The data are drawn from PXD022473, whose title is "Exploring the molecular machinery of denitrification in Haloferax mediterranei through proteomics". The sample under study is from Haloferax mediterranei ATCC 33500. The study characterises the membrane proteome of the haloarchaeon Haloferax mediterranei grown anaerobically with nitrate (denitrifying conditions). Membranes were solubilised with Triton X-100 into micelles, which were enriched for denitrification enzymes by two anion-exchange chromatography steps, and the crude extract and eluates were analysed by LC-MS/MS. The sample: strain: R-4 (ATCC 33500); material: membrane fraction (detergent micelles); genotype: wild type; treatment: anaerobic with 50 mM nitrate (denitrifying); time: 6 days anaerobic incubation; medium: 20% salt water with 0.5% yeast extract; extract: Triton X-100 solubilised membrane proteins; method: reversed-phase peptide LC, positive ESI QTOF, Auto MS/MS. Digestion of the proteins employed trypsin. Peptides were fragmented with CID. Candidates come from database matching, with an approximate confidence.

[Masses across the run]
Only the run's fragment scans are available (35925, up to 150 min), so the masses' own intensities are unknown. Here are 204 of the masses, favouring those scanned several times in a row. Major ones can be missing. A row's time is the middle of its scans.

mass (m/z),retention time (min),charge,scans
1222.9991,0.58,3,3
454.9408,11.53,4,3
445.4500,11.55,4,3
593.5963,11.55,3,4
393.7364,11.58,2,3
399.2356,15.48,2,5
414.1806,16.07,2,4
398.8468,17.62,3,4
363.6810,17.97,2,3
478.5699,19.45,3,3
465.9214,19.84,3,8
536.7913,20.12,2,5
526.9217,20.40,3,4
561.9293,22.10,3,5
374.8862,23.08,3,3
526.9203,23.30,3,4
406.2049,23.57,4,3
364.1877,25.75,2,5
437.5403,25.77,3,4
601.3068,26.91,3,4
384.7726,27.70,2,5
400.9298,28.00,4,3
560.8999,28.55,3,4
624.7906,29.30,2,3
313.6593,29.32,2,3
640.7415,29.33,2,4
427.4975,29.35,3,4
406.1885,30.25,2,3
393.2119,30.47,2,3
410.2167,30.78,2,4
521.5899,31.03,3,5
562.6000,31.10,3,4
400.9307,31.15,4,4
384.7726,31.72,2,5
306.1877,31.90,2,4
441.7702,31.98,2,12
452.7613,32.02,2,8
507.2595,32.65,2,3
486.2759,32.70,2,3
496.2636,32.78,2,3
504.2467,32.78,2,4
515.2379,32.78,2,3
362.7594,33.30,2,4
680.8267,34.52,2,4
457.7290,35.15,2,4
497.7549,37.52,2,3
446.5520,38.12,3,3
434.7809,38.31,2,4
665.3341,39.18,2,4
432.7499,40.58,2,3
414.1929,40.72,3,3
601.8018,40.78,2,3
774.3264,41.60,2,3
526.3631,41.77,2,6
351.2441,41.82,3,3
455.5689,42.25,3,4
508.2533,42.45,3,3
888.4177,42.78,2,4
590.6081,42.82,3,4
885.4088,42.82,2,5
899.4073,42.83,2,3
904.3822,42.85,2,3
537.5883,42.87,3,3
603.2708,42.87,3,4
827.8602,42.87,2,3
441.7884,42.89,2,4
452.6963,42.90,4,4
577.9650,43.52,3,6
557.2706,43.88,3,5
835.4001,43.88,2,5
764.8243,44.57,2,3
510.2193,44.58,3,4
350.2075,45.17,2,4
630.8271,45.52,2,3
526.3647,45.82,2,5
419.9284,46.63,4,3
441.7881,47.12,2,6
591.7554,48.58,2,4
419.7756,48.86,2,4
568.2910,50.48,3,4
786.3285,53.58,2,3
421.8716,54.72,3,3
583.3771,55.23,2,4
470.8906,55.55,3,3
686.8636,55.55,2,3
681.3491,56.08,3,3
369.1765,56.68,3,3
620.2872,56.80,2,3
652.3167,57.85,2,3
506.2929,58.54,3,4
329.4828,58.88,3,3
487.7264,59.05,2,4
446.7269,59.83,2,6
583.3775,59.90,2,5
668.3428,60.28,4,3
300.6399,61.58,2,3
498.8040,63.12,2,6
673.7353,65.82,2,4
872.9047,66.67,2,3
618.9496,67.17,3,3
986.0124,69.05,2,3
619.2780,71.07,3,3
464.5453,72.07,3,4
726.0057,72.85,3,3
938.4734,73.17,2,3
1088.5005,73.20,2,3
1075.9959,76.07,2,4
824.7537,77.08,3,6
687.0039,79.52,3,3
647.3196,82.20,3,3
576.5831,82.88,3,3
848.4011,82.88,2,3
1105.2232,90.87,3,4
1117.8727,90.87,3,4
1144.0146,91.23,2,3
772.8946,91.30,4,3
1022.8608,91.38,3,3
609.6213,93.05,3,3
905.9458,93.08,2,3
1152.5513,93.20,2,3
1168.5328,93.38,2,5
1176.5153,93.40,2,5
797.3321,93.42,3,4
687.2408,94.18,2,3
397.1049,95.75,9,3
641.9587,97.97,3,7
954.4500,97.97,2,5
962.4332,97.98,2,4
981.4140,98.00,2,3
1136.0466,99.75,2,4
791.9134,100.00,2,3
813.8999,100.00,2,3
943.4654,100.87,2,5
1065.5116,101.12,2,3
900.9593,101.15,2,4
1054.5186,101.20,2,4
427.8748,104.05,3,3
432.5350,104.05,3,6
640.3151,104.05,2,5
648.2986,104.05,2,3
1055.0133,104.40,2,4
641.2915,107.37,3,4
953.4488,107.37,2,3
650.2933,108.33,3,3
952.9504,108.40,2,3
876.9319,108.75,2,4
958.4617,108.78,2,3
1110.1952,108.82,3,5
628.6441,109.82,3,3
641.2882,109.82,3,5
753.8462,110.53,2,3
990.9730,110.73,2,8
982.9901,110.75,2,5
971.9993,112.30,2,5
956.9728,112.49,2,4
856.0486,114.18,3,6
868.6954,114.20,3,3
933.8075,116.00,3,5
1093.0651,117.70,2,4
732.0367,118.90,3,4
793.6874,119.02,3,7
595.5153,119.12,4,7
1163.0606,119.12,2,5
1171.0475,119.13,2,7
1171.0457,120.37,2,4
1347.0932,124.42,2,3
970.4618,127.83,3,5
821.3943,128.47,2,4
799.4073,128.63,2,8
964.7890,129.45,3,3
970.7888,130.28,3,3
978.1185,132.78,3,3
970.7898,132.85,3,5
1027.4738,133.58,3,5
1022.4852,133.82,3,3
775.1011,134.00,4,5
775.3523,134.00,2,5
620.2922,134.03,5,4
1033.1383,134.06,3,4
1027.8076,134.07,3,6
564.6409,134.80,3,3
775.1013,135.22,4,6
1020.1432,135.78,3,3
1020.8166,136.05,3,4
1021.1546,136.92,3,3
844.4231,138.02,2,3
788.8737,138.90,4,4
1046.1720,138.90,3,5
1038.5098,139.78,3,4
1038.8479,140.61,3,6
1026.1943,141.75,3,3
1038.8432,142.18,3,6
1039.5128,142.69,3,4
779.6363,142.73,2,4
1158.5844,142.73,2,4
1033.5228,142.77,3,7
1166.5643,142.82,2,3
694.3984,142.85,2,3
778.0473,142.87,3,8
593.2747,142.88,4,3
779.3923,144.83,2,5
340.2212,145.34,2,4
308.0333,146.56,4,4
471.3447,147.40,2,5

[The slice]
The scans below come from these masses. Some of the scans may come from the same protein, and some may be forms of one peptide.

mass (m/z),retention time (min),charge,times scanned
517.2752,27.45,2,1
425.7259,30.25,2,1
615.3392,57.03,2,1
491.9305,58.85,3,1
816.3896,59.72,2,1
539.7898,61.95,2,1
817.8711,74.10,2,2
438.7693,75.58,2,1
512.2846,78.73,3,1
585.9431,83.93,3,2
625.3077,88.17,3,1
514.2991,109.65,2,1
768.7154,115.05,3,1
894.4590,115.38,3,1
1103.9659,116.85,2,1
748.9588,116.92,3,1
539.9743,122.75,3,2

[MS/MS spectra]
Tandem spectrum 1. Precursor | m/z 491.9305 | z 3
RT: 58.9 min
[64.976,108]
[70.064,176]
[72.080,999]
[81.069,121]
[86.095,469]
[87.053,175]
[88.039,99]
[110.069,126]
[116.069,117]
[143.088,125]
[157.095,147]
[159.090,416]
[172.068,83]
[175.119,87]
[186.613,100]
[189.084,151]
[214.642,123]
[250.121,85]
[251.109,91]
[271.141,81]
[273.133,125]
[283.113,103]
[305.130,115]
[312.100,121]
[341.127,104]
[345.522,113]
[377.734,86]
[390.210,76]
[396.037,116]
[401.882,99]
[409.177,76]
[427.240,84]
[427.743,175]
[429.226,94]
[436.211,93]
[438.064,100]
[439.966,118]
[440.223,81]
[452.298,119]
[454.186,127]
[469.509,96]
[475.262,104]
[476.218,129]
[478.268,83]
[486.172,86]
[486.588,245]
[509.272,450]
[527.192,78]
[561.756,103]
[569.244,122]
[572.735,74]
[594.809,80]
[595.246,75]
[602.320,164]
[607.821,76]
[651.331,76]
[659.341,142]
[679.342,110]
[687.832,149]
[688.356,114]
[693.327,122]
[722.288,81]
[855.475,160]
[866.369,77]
Assignments: 175.119 is y1, 427.743 is y8++, 509.272 is y9++, 602.320 is y10++, 401.882 is y10+++, 659.341 is y11++, 157.095 is b2, 271.141 is b3, 679.342 is y12-NH3++, 72.080 is immonium V, 86.095 is immonium L/I, 110.069 is immonium H, 159.090 is immonium W
Leading candidate: VGNWYTGSIHIAR [85%]; or something else [15%]

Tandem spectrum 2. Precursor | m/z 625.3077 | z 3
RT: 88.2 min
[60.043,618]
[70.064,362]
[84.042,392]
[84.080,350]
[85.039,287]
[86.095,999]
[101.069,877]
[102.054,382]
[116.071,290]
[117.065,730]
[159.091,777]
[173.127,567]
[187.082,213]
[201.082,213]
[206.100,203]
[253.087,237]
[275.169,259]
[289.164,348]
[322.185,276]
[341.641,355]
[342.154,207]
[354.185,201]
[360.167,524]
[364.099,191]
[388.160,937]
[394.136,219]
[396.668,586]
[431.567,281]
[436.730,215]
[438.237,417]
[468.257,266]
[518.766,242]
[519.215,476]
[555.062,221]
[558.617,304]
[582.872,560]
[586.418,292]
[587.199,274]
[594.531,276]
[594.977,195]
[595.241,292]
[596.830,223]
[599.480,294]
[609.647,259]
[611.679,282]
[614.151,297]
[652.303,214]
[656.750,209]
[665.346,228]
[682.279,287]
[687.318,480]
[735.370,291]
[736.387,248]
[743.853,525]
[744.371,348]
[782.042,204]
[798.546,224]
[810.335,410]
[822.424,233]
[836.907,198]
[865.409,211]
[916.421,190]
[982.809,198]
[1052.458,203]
Assignments: 289.164 is y2, 519.215 is y4, 682.279 is y5, 341.641 is y5++, 810.335 is y6, 1052.458 is y8, 687.318 is y11++, 836.907 is y13++, 865.409 is y14++, 388.160 is b4, 822.424 is b8, 468.257 is b9++, 396.668 is y6-H2O++, 117.065 is a2, 360.167 is a4, 322.185 is internal-IAH, 60.043 is immonium S, 86.095 is immonium L/I, 101.069 is immonium Q, 102.054 is immonium E, 159.091 is immonium W
Leading candidate: SGGWIAHILEQYDDNR [90%]

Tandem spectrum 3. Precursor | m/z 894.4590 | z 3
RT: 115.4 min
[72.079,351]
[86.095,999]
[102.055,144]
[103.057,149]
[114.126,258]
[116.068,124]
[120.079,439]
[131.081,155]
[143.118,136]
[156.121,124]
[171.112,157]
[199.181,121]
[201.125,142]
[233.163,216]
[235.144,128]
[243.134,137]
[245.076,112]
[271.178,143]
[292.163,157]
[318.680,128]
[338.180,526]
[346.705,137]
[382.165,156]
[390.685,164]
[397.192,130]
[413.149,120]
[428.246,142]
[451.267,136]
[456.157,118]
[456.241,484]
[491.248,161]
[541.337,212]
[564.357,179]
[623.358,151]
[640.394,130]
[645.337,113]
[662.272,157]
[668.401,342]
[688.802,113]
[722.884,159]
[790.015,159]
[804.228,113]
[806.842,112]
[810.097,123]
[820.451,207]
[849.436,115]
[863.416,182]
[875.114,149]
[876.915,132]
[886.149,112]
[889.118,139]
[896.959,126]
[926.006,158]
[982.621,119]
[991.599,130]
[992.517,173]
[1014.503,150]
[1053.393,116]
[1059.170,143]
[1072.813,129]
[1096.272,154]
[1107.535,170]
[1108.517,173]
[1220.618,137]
Assignments: 338.180 is y2, 451.267 is y3, 564.357 is y4, 346.705 is y5++, 820.451 is y7, 992.517 is y9, 1107.535 is y10, 1220.618 is y11, 171.112 is b2, 456.241 is b5, 668.401 is b7, 143.118 is a2, 428.246 is a5, 72.079 is immonium V, 86.095 is immonium L/I, 102.055 is immonium E, 120.079 is immonium F
Leading candidate: GLEGVLVTESELSFIDGDAGQLIYR [90%]

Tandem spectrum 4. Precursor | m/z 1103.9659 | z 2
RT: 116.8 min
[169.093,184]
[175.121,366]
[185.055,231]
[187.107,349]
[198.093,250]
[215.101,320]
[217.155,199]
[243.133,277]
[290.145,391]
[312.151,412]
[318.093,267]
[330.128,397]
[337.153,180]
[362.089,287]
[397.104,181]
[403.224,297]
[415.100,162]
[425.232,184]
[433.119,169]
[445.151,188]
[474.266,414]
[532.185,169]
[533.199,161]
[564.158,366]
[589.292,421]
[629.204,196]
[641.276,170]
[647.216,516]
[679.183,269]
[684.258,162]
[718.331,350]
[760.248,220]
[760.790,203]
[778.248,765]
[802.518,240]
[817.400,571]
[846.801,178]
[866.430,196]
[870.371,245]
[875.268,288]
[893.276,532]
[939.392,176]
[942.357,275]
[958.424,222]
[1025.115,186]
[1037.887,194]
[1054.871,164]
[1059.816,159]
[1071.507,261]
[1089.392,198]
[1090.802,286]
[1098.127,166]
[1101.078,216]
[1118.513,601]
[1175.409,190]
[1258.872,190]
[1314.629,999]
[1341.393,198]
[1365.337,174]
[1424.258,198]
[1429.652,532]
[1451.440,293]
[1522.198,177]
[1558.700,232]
Assignments: 175.121 is y1, 290.145 is y2, 403.224 is y3, 474.266 is y4, 589.292 is y5, 718.331 is y6, 817.400 is y7, 1118.513 is y9, 1314.629 is y11, 1429.652 is y12, 939.392 is y16++, 215.101 is b2, 330.128 is b3, 445.151 is b4, 532.185 is b5, 647.216 is b6, 778.248 is b7, 893.276 is b8, 1089.392 is b10, 629.204 is b6-H2O, 760.248 is b7-H2O, 875.268 is b8-H2O, 187.107 is a2, 312.151 is internal-DPV, 318.093 is internal-DDS, 433.119 is internal-DDSD
Leading candidate: DVDDSDMDPVDWVEDALDR [99%]

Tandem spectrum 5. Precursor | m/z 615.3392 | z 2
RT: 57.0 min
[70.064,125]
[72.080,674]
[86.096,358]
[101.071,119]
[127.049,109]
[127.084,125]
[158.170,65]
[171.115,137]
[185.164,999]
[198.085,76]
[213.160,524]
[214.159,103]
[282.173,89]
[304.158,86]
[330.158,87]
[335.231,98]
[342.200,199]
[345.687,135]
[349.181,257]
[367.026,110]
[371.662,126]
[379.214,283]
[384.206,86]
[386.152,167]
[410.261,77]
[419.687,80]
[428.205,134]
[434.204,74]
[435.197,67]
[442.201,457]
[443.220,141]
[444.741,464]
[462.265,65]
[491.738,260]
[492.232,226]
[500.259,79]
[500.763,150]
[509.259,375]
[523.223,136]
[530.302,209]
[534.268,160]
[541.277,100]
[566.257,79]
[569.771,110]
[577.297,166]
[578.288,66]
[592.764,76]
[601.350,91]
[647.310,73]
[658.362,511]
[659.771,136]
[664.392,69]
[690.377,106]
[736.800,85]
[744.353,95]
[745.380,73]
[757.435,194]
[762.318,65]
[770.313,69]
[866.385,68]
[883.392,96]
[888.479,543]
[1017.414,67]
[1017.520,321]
Assignments: 349.181 is y3, 462.265 is y4, 577.297 is y5, 690.377 is y6, 345.687 is y6++, 888.479 is y8, 444.741 is y8++, 1017.520 is y9, 509.259 is y9++, 213.160 is b2, 342.200 is b3, 500.259 is y9-H2O++, 185.164 is a2, 70.064 is immonium P, 72.080 is immonium V, 86.096 is immonium L/I
Leading candidate: VIEPTLDISSR [99%]

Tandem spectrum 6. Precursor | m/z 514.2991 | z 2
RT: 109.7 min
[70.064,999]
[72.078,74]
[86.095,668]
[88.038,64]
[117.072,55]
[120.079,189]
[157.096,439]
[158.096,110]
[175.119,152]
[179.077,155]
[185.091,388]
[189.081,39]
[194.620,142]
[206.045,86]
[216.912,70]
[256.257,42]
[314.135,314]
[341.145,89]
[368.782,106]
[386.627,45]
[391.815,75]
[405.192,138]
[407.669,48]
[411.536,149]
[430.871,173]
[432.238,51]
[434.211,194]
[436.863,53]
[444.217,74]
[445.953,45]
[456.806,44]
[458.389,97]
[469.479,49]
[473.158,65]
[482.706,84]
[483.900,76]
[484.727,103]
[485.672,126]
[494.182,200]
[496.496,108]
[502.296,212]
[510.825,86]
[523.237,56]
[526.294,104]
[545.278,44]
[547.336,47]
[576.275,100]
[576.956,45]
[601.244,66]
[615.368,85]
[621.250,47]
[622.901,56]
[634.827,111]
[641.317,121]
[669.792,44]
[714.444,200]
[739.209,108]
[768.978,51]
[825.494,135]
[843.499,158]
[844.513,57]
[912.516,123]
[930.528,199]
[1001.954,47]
Assignments: none
Leading candidate: unknown

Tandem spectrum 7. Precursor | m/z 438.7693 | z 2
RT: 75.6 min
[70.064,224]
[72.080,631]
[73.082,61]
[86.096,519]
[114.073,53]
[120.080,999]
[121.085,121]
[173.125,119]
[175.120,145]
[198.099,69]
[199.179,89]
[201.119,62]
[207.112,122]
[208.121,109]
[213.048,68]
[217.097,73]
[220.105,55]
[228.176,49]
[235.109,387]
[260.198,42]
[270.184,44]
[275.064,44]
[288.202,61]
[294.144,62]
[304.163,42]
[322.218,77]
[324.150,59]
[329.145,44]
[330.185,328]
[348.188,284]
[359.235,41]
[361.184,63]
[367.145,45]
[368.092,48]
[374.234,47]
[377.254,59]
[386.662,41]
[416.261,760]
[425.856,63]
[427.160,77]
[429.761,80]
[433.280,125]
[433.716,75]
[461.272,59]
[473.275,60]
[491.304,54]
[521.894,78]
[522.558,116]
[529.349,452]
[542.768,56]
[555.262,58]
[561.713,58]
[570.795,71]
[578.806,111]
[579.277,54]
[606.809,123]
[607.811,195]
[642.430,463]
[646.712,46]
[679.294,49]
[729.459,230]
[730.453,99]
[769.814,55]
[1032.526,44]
Assignments: 175.120 is y1, 288.202 is y2, 359.235 is y3, 416.261 is y4, 529.349 is y5, 642.430 is y6, 729.459 is y7, 235.109 is b2, 348.188 is b3, 461.272 is b4, 217.097 is b2-H2O, 330.185 is b3-H2O, 207.112 is a2, 433.280 is a4, 429.761 is prec-H2O++, 86.096 is immonium L/I, 120.080 is immonium F, 121.085 is immonium F M+1
Leading candidate: FSLIGALR [99%]

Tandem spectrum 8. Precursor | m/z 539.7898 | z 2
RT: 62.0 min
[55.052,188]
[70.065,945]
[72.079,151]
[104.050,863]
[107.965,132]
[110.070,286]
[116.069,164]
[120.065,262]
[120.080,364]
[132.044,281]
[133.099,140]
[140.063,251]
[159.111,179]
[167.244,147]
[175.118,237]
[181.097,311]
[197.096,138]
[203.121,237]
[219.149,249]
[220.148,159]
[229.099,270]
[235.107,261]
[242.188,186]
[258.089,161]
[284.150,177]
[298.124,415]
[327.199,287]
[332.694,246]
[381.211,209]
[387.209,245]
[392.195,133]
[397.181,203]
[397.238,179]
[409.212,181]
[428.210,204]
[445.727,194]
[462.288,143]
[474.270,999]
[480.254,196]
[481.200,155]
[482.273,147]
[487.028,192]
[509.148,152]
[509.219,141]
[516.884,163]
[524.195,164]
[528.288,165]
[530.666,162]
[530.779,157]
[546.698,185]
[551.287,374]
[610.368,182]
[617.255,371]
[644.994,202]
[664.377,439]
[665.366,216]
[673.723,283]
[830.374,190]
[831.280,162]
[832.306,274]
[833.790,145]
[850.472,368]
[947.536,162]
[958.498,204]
Assignments: 175.118 is y1, 409.212 is y3, 480.254 is y4, 551.287 is y5, 664.377 is y6, 332.694 is y6++, 850.472 is y8, 947.536 is y9, 474.270 is y9++, 229.099 is b2, 528.288 is b5, 392.195 is y3-NH3, 298.124 is b3-H2O, 530.779 is prec-H2O++, 70.065 is immonium P, 72.079 is immonium V, 104.050 is immonium M
Leading candidate: MPSVLAAYAR [99%]

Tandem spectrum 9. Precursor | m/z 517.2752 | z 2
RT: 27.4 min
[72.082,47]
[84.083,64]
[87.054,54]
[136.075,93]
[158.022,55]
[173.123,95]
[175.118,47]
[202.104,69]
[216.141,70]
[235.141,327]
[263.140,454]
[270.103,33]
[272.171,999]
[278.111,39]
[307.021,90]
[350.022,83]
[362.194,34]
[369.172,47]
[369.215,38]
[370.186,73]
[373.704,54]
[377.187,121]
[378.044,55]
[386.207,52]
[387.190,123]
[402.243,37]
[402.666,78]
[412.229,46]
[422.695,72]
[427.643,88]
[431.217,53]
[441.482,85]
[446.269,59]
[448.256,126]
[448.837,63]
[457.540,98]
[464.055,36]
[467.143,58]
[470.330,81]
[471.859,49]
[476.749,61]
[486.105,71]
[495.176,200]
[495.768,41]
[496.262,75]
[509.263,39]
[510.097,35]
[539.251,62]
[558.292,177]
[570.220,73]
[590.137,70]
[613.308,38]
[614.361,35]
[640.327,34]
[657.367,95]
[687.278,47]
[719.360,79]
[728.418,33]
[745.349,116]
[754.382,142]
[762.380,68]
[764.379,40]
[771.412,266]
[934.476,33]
Assignments: 175.118 is y1, 272.171 is y2, 558.292 is y4, 657.367 is y5, 771.412 is y6, 386.207 is y6++, 934.476 is y7, 263.140 is b2, 377.187 is b3, 762.380 is b6, 754.382 is y6-NH3, 745.349 is b6-NH3, 235.141 is a2, 72.082 is immonium V, 87.054 is immonium N, 136.075 is immonium Y
Leading candidate: VYNVK[Carbamyl]DPR [80%]; or something else [20%]

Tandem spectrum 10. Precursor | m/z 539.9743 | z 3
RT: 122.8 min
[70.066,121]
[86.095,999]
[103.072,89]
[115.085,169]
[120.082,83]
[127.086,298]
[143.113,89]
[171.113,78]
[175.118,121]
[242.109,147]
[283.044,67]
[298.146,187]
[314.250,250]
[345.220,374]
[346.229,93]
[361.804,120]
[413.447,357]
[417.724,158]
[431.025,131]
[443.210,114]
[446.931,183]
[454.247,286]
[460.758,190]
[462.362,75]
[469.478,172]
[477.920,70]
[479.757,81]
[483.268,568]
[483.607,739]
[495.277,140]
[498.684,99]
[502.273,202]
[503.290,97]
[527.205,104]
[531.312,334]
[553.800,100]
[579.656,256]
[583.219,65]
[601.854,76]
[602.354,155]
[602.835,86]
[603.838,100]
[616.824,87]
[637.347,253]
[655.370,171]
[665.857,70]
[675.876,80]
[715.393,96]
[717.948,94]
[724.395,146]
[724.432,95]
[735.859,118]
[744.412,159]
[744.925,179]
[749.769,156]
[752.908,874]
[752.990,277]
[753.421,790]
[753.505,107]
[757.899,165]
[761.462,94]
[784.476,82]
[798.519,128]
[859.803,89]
Assignments: 175.118 is y1, 345.220 is y3, 602.354 is y11++, 675.876 is y12++, 724.395 is y13++, 483.268 is y13+++, 752.908 is y14++, 502.273 is y14+++, 171.113 is b2, 715.393 is y13-H2O++, 744.412 is y14-NH3++, 454.247 is b5-H2O, 70.066 is immonium P, 86.095 is immonium L/I, 120.082 is immonium F, 483.607 is y13+++ M+1
Leading candidate: IGPFGLLVIIPDAVR with a calcium ion in place of two protons (+37.947 Da); the site is not settled [30%]; or something else [70%]

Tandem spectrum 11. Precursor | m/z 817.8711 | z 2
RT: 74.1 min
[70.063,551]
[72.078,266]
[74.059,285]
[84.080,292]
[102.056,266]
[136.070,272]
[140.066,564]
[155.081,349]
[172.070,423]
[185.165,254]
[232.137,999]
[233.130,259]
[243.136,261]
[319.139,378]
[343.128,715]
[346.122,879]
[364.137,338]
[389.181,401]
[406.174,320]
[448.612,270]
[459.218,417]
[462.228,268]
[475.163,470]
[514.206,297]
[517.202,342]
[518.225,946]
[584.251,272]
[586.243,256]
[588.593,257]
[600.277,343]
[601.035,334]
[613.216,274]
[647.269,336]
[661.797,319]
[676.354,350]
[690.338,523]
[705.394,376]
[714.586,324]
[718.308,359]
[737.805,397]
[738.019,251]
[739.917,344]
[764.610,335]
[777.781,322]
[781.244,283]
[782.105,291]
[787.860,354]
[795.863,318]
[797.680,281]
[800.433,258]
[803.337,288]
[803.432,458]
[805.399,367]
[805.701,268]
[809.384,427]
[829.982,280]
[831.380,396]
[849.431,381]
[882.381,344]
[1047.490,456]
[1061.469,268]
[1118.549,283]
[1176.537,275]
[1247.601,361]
Assignments: 232.137 is y2, 690.338 is y6, 803.432 is y7, 1047.490 is y9, 1176.537 is y10, 346.122 is b3, 459.218 is b4, 74.059 is immonium T, 102.056 is immonium E
Leading candidate: DTEIEDELESEIGR [90%]

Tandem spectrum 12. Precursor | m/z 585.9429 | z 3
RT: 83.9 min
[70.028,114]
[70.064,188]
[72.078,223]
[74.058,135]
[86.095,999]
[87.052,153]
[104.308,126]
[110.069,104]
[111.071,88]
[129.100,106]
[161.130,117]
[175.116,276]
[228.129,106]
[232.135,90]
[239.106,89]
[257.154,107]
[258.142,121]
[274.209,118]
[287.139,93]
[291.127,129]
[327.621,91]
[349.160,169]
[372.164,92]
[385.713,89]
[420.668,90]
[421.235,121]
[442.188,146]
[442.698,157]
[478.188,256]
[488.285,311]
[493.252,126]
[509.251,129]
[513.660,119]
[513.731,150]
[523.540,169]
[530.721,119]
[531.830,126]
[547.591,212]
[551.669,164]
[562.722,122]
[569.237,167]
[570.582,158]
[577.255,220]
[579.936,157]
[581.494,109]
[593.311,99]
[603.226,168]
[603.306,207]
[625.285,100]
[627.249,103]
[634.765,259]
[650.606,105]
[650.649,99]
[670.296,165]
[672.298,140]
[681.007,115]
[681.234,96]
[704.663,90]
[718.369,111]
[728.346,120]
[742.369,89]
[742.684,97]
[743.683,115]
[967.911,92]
Assignments: none
Leading candidate: no peptide assigned

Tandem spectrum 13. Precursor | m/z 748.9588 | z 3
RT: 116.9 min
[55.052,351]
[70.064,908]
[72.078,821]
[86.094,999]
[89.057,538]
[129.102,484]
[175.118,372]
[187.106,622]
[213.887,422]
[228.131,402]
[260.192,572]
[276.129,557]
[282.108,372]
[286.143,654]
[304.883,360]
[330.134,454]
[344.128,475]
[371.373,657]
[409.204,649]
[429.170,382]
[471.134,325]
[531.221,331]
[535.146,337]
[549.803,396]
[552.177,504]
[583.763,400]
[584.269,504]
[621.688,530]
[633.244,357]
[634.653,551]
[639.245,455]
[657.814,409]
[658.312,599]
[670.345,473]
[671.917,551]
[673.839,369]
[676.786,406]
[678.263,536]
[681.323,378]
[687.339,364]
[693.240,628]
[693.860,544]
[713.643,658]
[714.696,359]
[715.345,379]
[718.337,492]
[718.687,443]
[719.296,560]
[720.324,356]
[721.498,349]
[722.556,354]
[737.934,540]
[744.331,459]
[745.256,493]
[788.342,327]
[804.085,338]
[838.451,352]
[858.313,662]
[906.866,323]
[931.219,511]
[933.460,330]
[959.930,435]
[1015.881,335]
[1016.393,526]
Assignments: 175.118 is y1, 718.337 is y6, 409.204 is y7++, 657.814 is y11++, 715.345 is y12++, 639.245 is y16+++, 1015.881 is y17++, 330.134 is b3, 931.219 is b8, 286.143 is y5-H2O++, 187.106 is a2, 344.128 is internal-MDP, 70.064 is immonium P, 72.078 is immonium V, 86.094 is immonium L/I, 658.312 is y11++ M+1
Leading candidate: DVDDSDMDPVDWVEDALDR with a calcium ion in place of two protons (+37.947 Da) (unlocalised) [40%]; or something else [60%]

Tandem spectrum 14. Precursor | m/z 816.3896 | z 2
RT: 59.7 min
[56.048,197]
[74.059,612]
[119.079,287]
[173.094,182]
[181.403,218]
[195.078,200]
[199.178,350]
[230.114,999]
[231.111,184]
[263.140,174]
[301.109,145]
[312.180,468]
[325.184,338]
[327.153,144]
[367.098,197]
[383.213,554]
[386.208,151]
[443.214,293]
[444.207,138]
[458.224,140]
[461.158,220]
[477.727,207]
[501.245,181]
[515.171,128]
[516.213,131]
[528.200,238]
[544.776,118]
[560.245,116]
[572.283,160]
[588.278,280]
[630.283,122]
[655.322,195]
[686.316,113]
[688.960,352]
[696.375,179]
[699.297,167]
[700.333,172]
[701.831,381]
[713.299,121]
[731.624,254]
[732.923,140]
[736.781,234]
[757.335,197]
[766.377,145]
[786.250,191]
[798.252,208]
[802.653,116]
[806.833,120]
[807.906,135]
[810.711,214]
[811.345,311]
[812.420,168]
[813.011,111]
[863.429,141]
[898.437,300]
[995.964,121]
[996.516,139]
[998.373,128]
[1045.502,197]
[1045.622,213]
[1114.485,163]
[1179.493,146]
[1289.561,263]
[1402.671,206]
Assignments: 312.180 is y2, 383.213 is y3, 696.375 is y6, 898.437 is y8, 1045.502 is y9, 1289.561 is y11, 1402.671 is y12, 701.831 is y12++, 230.114 is b2, 458.224 is b4, 325.184 is b3-H2O, 74.059 is a1
Leading candidate: TQLDEFSDELAAHR [99%]

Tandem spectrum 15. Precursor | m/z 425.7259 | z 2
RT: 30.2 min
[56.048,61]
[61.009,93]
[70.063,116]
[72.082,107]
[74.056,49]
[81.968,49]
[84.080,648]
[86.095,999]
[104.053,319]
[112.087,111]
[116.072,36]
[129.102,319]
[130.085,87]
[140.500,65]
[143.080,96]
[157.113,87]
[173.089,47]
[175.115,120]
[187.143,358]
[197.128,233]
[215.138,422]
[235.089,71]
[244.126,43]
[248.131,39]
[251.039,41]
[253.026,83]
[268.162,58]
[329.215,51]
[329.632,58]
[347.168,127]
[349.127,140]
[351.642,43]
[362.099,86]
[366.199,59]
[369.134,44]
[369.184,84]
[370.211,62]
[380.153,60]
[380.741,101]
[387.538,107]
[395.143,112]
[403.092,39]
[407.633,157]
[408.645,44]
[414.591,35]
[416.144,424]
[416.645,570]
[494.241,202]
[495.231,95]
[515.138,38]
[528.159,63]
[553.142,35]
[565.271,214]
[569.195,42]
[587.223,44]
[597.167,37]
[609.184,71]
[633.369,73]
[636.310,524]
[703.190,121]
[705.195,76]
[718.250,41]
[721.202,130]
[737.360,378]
Assignments: 347.168 is y3, 494.241 is y4, 565.271 is y5, 636.310 is y6, 737.360 is y7, 369.184 is y7++, 215.138 is b2, 197.128 is b2-H2O, 268.162 is b3-H2O, 187.143 is a2, 86.095 is immonium L/I, 112.087 is immonium R-NH3
Leading candidate: ITAAFGDR [99%]

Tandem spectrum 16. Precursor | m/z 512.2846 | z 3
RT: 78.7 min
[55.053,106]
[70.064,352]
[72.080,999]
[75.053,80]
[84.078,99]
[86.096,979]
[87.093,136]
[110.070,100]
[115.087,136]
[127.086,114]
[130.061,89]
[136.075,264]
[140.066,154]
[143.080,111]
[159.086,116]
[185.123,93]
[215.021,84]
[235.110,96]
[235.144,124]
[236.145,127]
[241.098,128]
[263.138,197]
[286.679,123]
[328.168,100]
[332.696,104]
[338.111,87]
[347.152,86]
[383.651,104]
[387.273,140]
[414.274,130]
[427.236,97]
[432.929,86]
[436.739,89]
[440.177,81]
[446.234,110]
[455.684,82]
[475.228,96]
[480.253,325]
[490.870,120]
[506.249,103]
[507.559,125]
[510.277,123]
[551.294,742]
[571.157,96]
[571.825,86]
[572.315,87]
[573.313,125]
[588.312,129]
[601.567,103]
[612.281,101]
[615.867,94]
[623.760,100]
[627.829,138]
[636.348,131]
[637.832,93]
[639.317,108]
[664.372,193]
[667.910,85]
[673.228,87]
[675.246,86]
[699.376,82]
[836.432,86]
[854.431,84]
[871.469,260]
Assignments: none
Leading candidate: none found

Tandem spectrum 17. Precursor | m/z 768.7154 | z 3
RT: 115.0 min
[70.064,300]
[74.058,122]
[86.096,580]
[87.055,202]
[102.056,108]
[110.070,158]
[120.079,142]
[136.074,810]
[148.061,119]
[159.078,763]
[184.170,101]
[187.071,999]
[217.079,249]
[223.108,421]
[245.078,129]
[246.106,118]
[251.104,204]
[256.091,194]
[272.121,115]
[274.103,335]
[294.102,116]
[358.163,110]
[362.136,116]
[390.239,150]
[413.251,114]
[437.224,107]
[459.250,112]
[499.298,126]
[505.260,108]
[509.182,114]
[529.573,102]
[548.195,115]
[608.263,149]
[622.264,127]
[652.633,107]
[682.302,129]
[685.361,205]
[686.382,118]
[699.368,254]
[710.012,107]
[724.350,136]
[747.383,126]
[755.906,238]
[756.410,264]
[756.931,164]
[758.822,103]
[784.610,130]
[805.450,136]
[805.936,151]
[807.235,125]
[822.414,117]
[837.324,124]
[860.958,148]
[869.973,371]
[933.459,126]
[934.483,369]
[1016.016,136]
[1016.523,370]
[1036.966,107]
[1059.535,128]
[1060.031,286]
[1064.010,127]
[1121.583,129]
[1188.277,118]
Assignments: 499.298 is y4, 685.361 is y6, 822.414 is y7, 1121.583 is y9, 699.368 is y11++, 755.906 is y12++, 805.450 is y13++, 869.973 is y14++, 934.483 is y15++, 1016.016 is y16++, 1059.535 is y17++, 187.071 is b2, 274.103 is b3, 860.958 is y14-H2O++, 256.091 is b3-H2O, 548.195 is b5-H2O, 159.078 is a2, 246.106 is a3, 223.108 is internal-SY-CO, 251.104 is internal-SY, 390.239 is internal-LYL, 413.251 is internal-LLW, 70.064 is immonium P, 86.096 is immonium L/I, 87.055 is immonium N, 102.056 is immonium E, 110.070 is immonium H, 136.074 is immonium Y, 756.410 is y12++ M+1, 1060.031 is y17++ M+1
Leading candidate: DASYEEVLYLLWHGELPNR [99%]

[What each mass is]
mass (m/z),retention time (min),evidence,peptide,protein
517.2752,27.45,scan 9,VYNVK[Carbamyl]DPR (uncertain),"citZ, if the peptide is right"
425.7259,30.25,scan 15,ITAAFGDR,nuoH
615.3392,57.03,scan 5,VIEPTLDISSR,mvaB
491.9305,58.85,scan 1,VGNWYTGSIHIAR,mvaB
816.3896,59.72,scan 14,TQLDEFSDELAAHR,citZ
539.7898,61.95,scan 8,MPSVLAAYAR,citZ
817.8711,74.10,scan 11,DTEIEDELESEIGR,mvaB
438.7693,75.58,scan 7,FSLIGALR,nuoH
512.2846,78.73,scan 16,no label,-
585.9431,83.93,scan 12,no label,-
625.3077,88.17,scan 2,SGGWIAHILEQYDDNR,citZ
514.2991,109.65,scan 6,no label,-
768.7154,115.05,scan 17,DASYEEVLYLLWHGELPNR,citZ
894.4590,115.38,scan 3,GLEGVLVTESELSFIDGDAGQLIYR,citZ
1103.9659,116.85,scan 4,DVDDSDMDPVDWVEDALDR,citZ
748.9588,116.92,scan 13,"DVDDSDMDPVDWVEDALDR, carrying a calcium ion in place of two protons (+37.947 Da) at an undetermined site (only a guess)","citZ, if the peptide is right"
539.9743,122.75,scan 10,"IGPFGLLVIIPDAVR plus a calcium ion in place of two protons (+37.947 Da), site not determined (only a guess)","nuoH, if the peptide is right"

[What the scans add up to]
- Scans 1, 5 and 11: 3 peptides of Hydroxymethylglutaryl-CoA synthase (mvaB, I3R799). These scans cover residues 265-278 and 315-338 of its 445 residues.
- Scans 2, 3, 4, 8, 14 and 17: 6 peptides of Citrate synthase (citZ, I3R1Q7). These scans cover residues 8-32, 42-74, 134-143, 238-256 and 342-357 of its 379 residues. Scans 9 and 13 may belong here too.
- Scans 7 and 15: 2 peptides of NADH dehydrogenase (nuoH, I3R387). These scans cover residues 53-60 and 155-162 of its 349 residues. Scan 10 may belong here too.